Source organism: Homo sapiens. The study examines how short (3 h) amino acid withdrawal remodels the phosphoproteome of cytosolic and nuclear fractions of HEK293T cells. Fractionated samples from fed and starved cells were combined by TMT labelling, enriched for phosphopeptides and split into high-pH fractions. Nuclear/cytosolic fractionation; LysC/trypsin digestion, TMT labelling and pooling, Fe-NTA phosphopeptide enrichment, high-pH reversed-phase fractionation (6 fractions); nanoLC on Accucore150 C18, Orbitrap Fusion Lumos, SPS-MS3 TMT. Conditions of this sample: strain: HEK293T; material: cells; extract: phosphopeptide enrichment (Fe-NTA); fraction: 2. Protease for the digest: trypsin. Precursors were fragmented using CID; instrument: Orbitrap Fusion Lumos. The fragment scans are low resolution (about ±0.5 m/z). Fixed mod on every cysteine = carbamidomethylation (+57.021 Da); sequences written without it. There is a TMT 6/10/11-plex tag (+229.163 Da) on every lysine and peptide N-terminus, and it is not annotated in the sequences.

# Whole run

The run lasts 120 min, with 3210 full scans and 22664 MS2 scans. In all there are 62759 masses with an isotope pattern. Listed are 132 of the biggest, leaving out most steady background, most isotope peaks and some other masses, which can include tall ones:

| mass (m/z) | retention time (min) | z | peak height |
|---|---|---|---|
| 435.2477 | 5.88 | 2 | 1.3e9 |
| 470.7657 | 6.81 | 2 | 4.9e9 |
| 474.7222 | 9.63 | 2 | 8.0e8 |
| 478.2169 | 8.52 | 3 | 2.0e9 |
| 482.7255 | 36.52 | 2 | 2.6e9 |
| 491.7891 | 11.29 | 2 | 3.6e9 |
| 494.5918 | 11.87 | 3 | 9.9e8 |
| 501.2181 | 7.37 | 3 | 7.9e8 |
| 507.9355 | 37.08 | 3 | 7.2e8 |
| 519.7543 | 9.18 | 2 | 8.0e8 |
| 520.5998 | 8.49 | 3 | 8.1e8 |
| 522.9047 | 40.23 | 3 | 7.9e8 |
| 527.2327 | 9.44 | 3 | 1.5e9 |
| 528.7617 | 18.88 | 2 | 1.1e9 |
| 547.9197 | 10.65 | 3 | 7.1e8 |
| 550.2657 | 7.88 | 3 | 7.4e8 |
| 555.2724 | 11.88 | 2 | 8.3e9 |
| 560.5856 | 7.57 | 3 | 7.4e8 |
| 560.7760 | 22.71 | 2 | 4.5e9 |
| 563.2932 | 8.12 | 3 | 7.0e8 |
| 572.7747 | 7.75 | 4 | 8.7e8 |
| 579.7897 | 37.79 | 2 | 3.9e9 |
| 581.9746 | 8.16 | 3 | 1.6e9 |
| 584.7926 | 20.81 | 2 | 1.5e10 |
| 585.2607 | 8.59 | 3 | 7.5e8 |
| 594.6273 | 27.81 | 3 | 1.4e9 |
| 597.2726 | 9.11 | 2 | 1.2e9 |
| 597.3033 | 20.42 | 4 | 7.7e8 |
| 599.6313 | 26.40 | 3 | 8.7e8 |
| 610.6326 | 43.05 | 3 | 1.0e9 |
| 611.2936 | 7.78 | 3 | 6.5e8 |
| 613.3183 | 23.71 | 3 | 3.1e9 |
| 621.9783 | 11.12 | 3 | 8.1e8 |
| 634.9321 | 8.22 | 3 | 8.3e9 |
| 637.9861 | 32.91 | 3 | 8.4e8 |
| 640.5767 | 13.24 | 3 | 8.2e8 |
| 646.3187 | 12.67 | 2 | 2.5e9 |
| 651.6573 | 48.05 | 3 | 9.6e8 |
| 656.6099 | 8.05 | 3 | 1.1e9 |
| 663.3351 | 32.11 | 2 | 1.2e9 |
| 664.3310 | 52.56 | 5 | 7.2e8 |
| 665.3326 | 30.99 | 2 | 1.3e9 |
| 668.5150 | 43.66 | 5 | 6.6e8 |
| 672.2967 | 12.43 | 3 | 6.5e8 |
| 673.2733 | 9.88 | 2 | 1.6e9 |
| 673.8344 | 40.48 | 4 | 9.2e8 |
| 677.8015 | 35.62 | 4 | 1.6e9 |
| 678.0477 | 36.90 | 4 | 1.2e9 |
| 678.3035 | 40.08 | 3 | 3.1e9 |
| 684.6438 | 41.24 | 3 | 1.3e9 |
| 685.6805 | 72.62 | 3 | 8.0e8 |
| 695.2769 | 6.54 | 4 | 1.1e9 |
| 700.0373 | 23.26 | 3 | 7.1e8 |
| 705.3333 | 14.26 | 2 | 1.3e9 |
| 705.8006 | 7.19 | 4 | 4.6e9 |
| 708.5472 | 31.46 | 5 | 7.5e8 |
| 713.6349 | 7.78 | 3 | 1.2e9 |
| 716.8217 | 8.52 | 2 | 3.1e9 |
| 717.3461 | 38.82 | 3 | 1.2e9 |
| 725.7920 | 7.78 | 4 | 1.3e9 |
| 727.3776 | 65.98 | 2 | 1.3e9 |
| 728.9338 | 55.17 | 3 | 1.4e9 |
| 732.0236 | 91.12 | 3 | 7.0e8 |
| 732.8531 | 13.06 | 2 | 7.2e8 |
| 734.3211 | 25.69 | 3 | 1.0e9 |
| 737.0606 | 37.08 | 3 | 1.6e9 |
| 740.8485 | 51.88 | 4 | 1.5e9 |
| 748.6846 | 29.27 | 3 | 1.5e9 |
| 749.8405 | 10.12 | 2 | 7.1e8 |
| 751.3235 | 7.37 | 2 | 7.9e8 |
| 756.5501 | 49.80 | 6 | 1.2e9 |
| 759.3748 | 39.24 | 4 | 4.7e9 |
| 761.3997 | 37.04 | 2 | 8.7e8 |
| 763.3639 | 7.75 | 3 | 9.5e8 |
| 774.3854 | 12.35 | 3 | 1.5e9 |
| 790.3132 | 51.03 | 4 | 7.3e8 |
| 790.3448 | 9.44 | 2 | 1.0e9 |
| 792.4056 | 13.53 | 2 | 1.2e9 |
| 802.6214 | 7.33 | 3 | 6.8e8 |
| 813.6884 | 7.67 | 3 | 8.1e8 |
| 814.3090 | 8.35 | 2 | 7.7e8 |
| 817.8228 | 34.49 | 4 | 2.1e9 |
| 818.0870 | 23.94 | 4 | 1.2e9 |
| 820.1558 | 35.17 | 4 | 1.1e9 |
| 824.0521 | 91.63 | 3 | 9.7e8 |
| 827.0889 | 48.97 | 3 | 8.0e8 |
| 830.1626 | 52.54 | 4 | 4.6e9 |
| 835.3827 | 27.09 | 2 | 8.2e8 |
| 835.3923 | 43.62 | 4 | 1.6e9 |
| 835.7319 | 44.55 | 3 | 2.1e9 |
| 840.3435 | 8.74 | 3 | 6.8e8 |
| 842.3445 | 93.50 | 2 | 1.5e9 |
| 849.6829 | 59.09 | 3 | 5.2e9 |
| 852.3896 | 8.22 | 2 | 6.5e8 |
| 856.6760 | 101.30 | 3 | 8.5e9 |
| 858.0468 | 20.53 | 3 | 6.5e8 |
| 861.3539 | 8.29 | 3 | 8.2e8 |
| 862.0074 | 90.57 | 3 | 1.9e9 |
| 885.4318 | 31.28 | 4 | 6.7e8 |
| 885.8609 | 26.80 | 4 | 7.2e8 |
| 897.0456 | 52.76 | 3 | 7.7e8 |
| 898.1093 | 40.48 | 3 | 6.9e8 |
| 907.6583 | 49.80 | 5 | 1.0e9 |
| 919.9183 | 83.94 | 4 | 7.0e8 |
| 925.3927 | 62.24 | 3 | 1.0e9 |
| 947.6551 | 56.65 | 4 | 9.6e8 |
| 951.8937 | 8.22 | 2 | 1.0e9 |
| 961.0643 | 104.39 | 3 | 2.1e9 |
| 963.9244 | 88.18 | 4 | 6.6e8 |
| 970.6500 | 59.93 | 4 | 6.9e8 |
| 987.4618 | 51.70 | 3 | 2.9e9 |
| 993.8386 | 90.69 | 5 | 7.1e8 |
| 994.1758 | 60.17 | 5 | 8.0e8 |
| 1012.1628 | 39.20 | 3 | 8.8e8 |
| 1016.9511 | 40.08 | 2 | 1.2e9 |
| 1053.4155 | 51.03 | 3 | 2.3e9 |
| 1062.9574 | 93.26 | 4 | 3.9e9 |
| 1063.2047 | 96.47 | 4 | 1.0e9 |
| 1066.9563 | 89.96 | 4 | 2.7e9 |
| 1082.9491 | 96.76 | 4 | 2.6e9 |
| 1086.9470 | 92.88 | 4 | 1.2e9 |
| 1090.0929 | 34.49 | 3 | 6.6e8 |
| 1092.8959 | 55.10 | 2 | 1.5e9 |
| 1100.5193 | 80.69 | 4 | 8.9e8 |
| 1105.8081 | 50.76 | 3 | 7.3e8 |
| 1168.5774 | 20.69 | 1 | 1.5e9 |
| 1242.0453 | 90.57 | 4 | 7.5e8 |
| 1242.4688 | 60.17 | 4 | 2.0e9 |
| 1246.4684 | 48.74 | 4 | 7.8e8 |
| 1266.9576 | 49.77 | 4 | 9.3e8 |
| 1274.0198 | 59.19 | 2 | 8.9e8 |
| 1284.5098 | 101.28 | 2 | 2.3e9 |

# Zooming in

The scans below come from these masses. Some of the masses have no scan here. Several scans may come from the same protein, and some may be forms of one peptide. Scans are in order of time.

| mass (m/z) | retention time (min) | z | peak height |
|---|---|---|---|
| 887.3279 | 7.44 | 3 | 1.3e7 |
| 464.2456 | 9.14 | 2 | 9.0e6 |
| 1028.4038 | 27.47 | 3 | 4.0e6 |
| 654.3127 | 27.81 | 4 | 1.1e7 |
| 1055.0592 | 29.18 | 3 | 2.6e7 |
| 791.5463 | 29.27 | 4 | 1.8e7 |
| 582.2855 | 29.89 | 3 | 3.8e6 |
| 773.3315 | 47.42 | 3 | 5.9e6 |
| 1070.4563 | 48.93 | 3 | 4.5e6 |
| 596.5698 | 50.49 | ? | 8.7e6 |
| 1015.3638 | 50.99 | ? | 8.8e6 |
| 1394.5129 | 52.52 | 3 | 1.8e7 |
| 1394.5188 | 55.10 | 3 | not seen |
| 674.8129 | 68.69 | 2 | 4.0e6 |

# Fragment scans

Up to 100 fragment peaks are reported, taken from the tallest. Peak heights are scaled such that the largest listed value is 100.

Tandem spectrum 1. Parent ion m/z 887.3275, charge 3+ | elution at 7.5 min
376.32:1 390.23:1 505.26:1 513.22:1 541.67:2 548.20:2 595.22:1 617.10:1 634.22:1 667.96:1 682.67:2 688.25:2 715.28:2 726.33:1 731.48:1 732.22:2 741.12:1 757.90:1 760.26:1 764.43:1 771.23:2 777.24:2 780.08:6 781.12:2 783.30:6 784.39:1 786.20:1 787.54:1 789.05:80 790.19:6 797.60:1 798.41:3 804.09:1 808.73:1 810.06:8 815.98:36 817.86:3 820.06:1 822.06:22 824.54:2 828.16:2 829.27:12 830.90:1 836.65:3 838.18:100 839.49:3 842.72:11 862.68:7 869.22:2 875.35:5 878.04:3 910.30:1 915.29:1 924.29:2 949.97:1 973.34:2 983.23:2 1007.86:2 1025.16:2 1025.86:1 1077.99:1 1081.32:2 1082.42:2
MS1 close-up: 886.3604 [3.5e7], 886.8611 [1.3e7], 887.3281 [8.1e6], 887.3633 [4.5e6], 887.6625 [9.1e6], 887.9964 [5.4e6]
Ions assigned: 715.28 y7+ | 810.06 y15-NH3++ | 1007.86 b16-H3PO4++
Interpretation: HLDGEEDGSS[Phospho]DQS[Phospho]QAS[Phospho]GTTGGR
Conf.: 40%
Could also be: HLDGEEDGS[Phospho]SDQS[Phospho]QAS[Phospho]GTTGGR (confidence 40%); HLDGEEDGS[Phospho]S[Phospho]DQSQAS[Phospho]GTTGGR (confidence 5%); another sequence or form (confidence 15%)
The site of the modification is ambiguous.

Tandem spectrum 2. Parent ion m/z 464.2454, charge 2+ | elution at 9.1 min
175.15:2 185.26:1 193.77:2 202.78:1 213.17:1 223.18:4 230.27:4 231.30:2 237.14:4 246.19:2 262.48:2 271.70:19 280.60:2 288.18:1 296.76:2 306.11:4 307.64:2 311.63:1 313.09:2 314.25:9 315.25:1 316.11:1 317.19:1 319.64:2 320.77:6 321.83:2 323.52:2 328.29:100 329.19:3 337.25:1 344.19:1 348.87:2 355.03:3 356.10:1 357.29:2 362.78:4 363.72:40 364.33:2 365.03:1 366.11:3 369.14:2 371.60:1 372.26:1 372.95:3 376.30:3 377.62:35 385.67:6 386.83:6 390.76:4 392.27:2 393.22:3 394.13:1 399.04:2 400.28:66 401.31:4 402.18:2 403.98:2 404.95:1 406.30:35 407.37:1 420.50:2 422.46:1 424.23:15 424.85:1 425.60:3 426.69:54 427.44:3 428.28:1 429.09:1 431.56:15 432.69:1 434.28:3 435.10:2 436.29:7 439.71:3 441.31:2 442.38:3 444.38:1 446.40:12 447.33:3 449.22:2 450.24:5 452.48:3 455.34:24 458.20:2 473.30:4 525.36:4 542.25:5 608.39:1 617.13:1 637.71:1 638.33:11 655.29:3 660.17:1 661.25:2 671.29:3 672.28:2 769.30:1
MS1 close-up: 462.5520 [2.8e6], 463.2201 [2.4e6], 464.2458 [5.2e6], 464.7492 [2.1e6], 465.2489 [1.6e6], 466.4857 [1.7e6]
Ions assigned: no ion series assigned
Interpretation: none found

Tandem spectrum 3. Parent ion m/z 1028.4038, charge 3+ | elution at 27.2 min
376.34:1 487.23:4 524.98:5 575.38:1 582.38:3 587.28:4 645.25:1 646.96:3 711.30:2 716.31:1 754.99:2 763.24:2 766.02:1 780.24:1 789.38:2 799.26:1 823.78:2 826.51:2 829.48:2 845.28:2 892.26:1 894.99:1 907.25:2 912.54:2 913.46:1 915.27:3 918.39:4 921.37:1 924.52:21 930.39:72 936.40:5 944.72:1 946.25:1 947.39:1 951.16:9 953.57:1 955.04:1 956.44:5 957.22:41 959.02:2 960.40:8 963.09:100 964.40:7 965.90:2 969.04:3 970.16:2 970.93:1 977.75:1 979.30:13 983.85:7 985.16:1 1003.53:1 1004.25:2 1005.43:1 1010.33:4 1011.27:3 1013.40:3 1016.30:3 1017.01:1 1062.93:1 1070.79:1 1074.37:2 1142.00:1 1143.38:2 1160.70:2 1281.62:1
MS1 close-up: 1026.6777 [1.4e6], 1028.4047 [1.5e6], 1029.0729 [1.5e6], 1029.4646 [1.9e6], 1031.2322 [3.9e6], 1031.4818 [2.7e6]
Ions assigned: 524.98 y7++ | 646.96 y9++ | 754.99 y11++ | 587.28 b3+ | 960.40 b6+ | 487.23 y2-NH3+ | 829.48 y12-H2O++ | 956.44 y14-H3PO4++ | 1013.40 y15-H3PO4++
Interpretation: ELDEEDNS[Phospho]S[Phospho]S[Phospho]SEEDRESTAQK
Conf.: 50%
Could also be: ELDEEDNS[Phospho]S[Phospho]SS[Phospho]EEDRESTAQK (confidence 15%); ELDEEDNSS[Phospho]S[Phospho]S[Phospho]EEDRESTAQK (confidence 15%); ELDEEDNS[Phospho]SS[Phospho]S[Phospho]EEDRESTAQK (confidence 5%)
The site of the modification is ambiguous.

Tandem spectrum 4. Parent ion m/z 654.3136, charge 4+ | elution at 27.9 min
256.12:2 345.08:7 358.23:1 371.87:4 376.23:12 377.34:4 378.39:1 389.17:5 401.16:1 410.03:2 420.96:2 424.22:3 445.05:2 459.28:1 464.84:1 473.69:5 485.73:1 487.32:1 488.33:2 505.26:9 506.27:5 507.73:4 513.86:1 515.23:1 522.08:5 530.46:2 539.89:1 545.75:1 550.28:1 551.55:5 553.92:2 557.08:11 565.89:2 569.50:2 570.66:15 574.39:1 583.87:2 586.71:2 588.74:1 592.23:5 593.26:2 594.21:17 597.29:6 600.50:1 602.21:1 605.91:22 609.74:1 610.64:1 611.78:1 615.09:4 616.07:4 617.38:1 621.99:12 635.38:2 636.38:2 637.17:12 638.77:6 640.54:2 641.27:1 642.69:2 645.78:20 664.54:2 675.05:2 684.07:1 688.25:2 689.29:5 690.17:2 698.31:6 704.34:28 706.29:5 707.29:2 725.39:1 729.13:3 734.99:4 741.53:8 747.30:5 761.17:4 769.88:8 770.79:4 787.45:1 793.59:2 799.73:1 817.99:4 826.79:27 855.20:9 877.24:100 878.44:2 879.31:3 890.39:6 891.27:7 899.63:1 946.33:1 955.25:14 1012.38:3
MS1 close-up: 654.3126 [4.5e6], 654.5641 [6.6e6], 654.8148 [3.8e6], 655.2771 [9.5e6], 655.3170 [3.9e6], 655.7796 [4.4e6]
Ions assigned: 376.23 y1+ | 505.26 y2+ | 592.23 y3+ | 706.29 y4+ | 769.88 b12++ | 826.79 b13++ | 855.20 b14++ | 890.39 b15++ | 955.25 b16++ | 689.29 y4-NH3+ | 377.34 y1+ isotope | 593.26 y3+ isotope | 690.17 y4-NH3+ isotope | 707.29 y4+ isotope
Interpretation: TGRDTPENGET[Phospho]AIGAENSEK
Conf.: 50%
Could also be: TGRDT[Phospho]PENGETAIGAENSEK (confidence 40%); T[Phospho]GRDTPENGETAIGAENSEK (confidence 5%)
The site of the modification is ambiguous.

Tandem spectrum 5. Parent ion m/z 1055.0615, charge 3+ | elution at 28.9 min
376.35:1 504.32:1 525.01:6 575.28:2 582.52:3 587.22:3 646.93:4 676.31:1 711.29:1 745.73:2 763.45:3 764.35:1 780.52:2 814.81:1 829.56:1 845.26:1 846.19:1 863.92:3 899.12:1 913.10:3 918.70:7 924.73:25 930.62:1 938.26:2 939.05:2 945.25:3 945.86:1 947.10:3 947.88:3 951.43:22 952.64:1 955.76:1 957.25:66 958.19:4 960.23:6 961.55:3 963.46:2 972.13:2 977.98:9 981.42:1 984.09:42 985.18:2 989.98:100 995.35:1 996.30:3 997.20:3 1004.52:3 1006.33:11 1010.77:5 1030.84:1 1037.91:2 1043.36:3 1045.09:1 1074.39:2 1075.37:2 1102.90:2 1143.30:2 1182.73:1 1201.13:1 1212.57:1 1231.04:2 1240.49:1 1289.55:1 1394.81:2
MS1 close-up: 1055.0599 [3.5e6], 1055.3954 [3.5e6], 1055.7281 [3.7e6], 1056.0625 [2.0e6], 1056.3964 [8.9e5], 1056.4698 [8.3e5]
Ions assigned: 763.45 y5+ | 525.01 y7++ | 582.52 y8++ | 646.93 y9++ | 587.22 b3+ | 960.23 b6+ | 1074.39 b7+ | 913.10 y13-H3PO4++ | 996.30 y14-H3PO4++ | 1143.30 b8-H3PO4+ | 951.43 b13-H3PO4++ | 764.35 y5+ isotope
Interpretation: ELDEEDNS[Phospho]S[Phospho]S[Phospho]S[Phospho]EEDRESTAQK
Conf.: 90%

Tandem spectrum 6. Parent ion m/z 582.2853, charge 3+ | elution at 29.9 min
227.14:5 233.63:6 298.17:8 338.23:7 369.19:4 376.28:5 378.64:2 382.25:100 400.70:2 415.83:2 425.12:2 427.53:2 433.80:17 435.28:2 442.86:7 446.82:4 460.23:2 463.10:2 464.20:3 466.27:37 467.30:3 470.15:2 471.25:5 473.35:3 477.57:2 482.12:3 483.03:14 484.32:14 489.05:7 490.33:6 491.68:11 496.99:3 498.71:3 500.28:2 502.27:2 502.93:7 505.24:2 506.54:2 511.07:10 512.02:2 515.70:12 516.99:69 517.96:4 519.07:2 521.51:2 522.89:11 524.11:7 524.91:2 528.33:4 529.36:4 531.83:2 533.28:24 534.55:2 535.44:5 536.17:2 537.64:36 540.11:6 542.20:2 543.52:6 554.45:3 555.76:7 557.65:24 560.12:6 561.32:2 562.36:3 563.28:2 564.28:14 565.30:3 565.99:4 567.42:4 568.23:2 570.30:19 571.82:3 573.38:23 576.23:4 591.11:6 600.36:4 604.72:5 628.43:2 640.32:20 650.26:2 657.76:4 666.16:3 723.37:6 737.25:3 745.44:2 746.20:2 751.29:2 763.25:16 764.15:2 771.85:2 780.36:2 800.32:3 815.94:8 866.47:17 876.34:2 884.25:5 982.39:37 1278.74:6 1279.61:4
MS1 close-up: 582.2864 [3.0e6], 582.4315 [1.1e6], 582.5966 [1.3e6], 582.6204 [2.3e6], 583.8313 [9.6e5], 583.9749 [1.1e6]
Ions assigned: 369.19 y3+ | 466.27 y4+ | 537.64 y5+ | 763.25 y7+ | 382.25 y7++ | 446.82 y8++ | 511.07 y9++ | 471.25 b2+ | 982.39 b6+ | 442.86 b6-H3PO4++ | 483.03 b6-H2O++ | 555.76 b8-H3PO4++ | 491.68 b6++ or b7-H3PO4++ | 640.32 b9++ or b10-H3PO4++ | 467.30 y4+ isotope | 764.15 y7+ isotope
Interpretation: LQSS[Phospho]QEPEAPPPR
Conf.: 50%
Could also be: LQS[Phospho]SQEPEAPPPR (confidence 50%)
The site of the modification is ambiguous.

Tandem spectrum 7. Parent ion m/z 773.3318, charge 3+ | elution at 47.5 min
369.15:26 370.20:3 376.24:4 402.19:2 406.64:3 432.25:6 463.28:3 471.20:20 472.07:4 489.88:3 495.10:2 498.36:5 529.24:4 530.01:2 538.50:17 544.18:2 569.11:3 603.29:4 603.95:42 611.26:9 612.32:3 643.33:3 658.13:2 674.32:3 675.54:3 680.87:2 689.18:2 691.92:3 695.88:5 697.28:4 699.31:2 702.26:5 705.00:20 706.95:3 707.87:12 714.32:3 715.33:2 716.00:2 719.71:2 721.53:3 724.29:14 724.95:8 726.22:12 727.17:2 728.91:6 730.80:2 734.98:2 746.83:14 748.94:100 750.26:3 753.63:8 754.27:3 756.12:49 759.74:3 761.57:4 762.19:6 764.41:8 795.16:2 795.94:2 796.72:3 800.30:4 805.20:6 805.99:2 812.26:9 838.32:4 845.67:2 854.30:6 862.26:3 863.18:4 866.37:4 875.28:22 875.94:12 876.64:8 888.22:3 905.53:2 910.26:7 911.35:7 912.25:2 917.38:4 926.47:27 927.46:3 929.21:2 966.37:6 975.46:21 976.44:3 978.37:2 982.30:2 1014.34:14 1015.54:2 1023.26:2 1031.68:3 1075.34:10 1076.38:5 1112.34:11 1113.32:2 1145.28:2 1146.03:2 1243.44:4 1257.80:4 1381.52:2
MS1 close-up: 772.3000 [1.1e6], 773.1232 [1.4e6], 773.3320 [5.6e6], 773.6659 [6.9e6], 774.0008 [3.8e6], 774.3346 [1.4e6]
Ions assigned: 369.15 y3+ | 611.26 y5+ | 726.22 y6+ | 978.37 y8+ | 1075.34 y9+ | 538.50 y9++ | 603.95 y10++ | 705.00 y12++ | 875.28 y15++ | 402.19 b2+ | 569.11 b3+ | 910.26 b6+ | 1112.34 b8+ | 1243.44 b9+ | 796.72 b12++ | 975.46 b15++ | 471.20 b3-H3PO4+ | 697.28 b5-H3PO4+ | 812.26 b6-H3PO4+ | 1014.34 b8-H3PO4+ | 805.20 b13-H3PO4++ | 926.47 b15-H3PO4++ | 370.20 y3+ isotope | 472.07 b3-H3PO4+ isotope | 612.32 y5+ isotope | 727.17 y6+ isotope | 1076.38 y9+ isotope | 1113.32 b8+ isotope
Interpretation: TAS[Phospho]PEDSDMPDHDLEPPR
Conf.: 98%

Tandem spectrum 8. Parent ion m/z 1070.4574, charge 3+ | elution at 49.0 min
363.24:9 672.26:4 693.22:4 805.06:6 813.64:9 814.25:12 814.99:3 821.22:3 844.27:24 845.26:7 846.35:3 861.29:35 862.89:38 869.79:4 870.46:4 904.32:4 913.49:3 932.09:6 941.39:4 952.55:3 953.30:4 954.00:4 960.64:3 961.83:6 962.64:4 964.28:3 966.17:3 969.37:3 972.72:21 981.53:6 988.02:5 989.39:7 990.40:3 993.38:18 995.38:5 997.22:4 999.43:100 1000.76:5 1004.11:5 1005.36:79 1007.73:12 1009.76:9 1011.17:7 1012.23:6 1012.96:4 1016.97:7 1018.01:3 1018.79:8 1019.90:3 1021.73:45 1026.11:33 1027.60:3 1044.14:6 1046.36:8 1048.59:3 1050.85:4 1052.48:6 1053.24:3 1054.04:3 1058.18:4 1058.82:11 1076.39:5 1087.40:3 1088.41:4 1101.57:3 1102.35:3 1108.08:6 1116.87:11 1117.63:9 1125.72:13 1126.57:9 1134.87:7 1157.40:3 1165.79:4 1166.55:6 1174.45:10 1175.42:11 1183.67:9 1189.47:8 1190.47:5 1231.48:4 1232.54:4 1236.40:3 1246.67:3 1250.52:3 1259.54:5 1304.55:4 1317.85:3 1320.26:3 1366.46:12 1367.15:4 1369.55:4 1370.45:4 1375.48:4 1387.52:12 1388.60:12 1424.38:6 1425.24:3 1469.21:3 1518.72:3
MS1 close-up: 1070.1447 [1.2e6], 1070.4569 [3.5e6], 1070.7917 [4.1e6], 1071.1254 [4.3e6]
Ions assigned: 363.24 y3+ | 693.22 y6+ | 861.29 y8+ | 989.39 y9+ | 1076.39 y10+ | 1189.47 y11+ | 1304.55 y12+ | 862.89 y15++ | 1183.67 y22++ | 672.26 b4+ | 1087.40 b9+ | 1231.48 b11+ | 1175.42 b20++ | 1366.46 b24++ | 969.37 y18-H3PO4++ | 1012.96 y19-H3PO4++ | 1387.52 b13-H3PO4+ | 904.32 b16-H3PO4++ | 961.83 b17-H3PO4++ | 1125.72 b20-H3PO4++ | 1469.21 b27-H3PO4++ | 844.27 b6+ or y8-NH3+ | 1009.76 y18-NH3++ or y18-H2O++ | 1058.82 b18-NH3++ or b18-H2O++ | 1174.45 b10+ or b21-H3PO4++ | 990.40 y9+ isotope | 1190.47 y11+ isotope | 1232.54 b11+ isotope | 1388.60 b13-H3PO4+ isotope
Interpretation: ALEEGDGSVSGSS[Phospho]PRS[Phospho]DISQPASQDGMR
Conf.: 95%

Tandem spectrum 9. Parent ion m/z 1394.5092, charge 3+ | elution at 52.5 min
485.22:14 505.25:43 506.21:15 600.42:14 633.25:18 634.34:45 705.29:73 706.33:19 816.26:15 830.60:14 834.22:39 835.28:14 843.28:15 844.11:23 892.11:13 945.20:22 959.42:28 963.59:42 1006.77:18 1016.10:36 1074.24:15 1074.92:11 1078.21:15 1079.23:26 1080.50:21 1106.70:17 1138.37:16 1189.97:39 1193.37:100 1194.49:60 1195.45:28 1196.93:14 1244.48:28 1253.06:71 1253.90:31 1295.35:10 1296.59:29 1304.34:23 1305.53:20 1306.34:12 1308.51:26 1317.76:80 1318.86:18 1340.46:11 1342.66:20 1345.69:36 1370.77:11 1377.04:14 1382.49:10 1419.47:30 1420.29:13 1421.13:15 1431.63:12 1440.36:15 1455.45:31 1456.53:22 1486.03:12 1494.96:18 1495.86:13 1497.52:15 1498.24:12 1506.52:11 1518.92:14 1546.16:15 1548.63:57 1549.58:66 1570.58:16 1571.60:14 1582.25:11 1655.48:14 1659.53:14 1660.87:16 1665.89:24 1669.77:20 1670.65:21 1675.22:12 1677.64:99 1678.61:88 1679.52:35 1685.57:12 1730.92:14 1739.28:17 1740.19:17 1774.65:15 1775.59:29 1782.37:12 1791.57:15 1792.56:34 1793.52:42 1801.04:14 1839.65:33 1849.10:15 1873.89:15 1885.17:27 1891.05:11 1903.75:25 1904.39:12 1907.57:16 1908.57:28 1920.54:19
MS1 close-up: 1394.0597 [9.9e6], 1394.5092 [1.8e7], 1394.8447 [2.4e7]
Ions assigned: 505.25 y2+ | 634.34 y3+ | 705.29 y4+ | 834.22 y5+ | 963.59 y6+ | 1193.37 y8+ | 1340.46 y9+ | 1455.45 y10+ | 1570.58 y11+ | 1685.57 y12+ | 843.28 y12++ | 1016.10 y15++ | 1080.50 y16++ | 1138.37 y17++ | 1253.06 y19++ | 1317.76 y20++ | 1669.77 y26++ | 1791.57 y28++ | 1849.10 y29++ | 1920.54 y31++ | 485.22 b3+ | 600.42 b4+ | 959.42 b7+ | 1074.24 b8+ | 1304.34 b10+ | 1419.47 b11+ | 1548.63 b12+ | 1677.64 b13+ | 1792.56 b14+ | 1907.57 b15+ | 1494.96 b24++ | 1739.28 b28++ | 1903.75 b31++ | 1659.53 b13-H2O+ | 1486.03 b24-H2O++ | 816.26 y5-H2O+ or a6+ | 1774.65 b29++ or b14-H2O+ | 506.21 y2+ isotope | 706.33 y4+ isotope | 835.28 y5+ isotope | 1194.49 y8+ isotope | 1305.53 b10+ isotope | 1420.29 b11+ isotope | 1456.53 y10+ isotope | 1549.58 b12+ isotope | 1571.60 y11+ isotope | 1678.61 b13+ isotope | 1793.52 b14+ isotope
Interpretation: LAADEDDDDDDEEDDDEDDDDDDFDDEEAEEK
Conf.: 99%

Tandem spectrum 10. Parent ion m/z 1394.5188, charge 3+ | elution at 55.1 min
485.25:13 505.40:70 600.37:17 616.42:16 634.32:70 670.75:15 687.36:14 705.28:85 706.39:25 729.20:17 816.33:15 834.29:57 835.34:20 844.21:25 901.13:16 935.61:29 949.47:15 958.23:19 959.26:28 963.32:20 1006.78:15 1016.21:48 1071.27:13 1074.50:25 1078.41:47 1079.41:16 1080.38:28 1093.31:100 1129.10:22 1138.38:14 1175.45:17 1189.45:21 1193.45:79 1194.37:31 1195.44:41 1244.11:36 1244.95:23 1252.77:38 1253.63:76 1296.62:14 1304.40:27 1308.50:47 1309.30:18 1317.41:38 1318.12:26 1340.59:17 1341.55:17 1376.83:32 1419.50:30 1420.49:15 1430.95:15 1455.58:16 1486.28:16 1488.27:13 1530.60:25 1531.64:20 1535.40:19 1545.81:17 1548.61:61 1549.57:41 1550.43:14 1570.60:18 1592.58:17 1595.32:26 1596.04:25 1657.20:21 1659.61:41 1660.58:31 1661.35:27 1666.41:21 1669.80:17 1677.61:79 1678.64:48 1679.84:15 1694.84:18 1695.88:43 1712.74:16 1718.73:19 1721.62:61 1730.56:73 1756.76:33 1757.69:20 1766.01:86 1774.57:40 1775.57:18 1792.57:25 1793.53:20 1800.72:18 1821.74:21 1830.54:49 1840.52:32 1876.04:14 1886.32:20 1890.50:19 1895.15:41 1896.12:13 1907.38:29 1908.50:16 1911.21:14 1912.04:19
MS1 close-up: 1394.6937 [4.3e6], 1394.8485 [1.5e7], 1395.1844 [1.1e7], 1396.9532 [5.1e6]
Same precursor as scan 9, but 3 min later. Shared peaks include scan 9's y9+, y10+, y11+, y16++, y17++, y19++, y20++ and y26++.
Ions assigned: 505.40 y2+ | 634.32 y3+ | 705.28 y4+ | 834.29 y5+ | 963.32 y6+ | 1078.41 y7+ | 1193.45 y8+ | 1340.59 y9+ | 670.75 y9++ | 1455.58 y10+ | 1570.60 y11+ | 1800.72 y13+ | 1080.38 y16++ | 1138.38 y17++ | 1195.44 y18++ | 1252.77 y19++ | 1317.41 y20++ | 1669.80 y26++ | 485.25 b3+ | 600.37 b4+ | 729.20 b5+ | 959.26 b7+ | 1074.50 b8+ | 1189.45 b9+ | 1304.40 b10+ | 1419.50 b11+ | 1548.61 b12+ | 1677.61 b13+ | 1792.57 b14+ | 687.36 y4-H2O+ | 1175.45 y8-H2O+ | 1911.21 y31-H2O++ | 1530.60 b12-H2O+ | 1659.61 b13-H2O+ | 816.33 y5-H2O+ or a6+ | 1774.57 b29++ or b14-H2O+ | 706.39 y4+ isotope | 835.34 y5+ isotope | 1079.41 y7+ isotope | 1194.37 y8+ isotope | 1341.55 y9+ isotope | 1420.49 b11+ isotope | 1531.64 b12-H2O+ isotope | 1549.57 b12+ isotope | 1660.58 b13-H2O+ isotope | 1678.64 b13+ isotope | 1793.53 b14+ isotope
Interpretation: LAADEDDDDDDEEDDDEDDDDDDFDDEEAEEK
Conf.: 90%

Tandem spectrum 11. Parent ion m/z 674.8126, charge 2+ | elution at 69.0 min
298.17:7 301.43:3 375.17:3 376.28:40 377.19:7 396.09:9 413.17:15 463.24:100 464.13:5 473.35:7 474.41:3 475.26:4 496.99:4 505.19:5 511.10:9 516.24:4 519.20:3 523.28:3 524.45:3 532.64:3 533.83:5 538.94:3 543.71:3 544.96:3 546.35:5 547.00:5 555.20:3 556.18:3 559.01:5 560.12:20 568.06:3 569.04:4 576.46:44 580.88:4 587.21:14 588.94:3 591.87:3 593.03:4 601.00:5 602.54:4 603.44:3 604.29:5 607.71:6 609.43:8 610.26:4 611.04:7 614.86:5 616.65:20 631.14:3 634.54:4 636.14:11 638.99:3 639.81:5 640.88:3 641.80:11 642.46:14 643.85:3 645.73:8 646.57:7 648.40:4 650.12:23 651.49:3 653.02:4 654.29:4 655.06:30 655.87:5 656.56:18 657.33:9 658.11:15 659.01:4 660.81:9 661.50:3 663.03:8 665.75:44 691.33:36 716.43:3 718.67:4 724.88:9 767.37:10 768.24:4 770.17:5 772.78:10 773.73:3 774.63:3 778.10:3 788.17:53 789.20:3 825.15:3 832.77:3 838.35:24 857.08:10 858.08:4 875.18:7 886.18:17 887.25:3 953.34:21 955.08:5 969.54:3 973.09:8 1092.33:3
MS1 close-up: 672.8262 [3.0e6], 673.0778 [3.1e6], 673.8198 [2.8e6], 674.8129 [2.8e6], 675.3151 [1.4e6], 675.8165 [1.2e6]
Ions assigned: 376.28 y1+ | 505.19 y2+ | 576.46 y3+ | 691.33 y4+ | 658.11 b3+ | 560.12 b3-H3PO4+ | 665.75 prec-H2O++ | 377.19 y1+ isotope | 659.01 b3+ isotope
Interpretation: S[Phospho]TCDAEK
Conf.: 20%
Could also be: ST[Phospho]CDAEK (confidence 5%); another sequence or form (confidence 75%)
The site of the modification is ambiguous.

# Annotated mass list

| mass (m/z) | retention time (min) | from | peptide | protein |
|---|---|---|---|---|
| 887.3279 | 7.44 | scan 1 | HLDGEEDGSS[Phospho]DQS[Phospho]QAS[Phospho]GTTGGR (site uncertain) | MAGED2 |
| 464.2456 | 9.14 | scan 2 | unassigned | - |
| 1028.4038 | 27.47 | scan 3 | ELDEEDNS[Phospho]S[Phospho]S[Phospho]SEEDRESTAQK (site uncertain) | FNBP4 |
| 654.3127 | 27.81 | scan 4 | TGRDTPENGET[Phospho]AIGAENSEK (site uncertain) | FNBP4 |
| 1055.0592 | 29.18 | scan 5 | ELDEEDNS[Phospho]S[Phospho]S[Phospho]S[Phospho]EEDRESTAQK | FNBP4 |
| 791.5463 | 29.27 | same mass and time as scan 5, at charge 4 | ELDEEDNS[Phospho]S[Phospho]S[Phospho]S[Phospho]EEDRESTAQK | FNBP4 |
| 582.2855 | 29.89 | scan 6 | LQSS[Phospho]QEPEAPPPR (site uncertain) | MAGED2 |
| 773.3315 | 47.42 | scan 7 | TAS[Phospho]PEDSDMPDHDLEPPR | UBR5 |
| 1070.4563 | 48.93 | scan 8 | ALEEGDGSVSGSS[Phospho]PRS[Phospho]DISQPASQDGMR | FNBP4 |
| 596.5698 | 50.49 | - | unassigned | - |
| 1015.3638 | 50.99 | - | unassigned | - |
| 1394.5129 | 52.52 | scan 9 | LAADEDDDDDDEEDDDEDDDDDDFDDEEAEEK | NPM1 |
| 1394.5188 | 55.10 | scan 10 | LAADEDDDDDDEEDDDEDDDDDDFDDEEAEEK | NPM1 |
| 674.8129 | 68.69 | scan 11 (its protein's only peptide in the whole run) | S[Phospho]TCDAEK (only a guess) | UBR3, if the peptide is right (rests on one peptide) |

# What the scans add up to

- Scans 1 and 6: 2 peptides of Melanoma-associated antigen D2 (MAGED2, Q9UNF1). These scans cover residues 182-203 and 262-274 of its 606 residues.
- Scans 3, 4, 5 and 8: 3 peptides of Formin-binding protein 4 (FNBP4, Q8N3X1). These scans cover residues 420-447, 475-494 and 956-976 of its 1017 residues.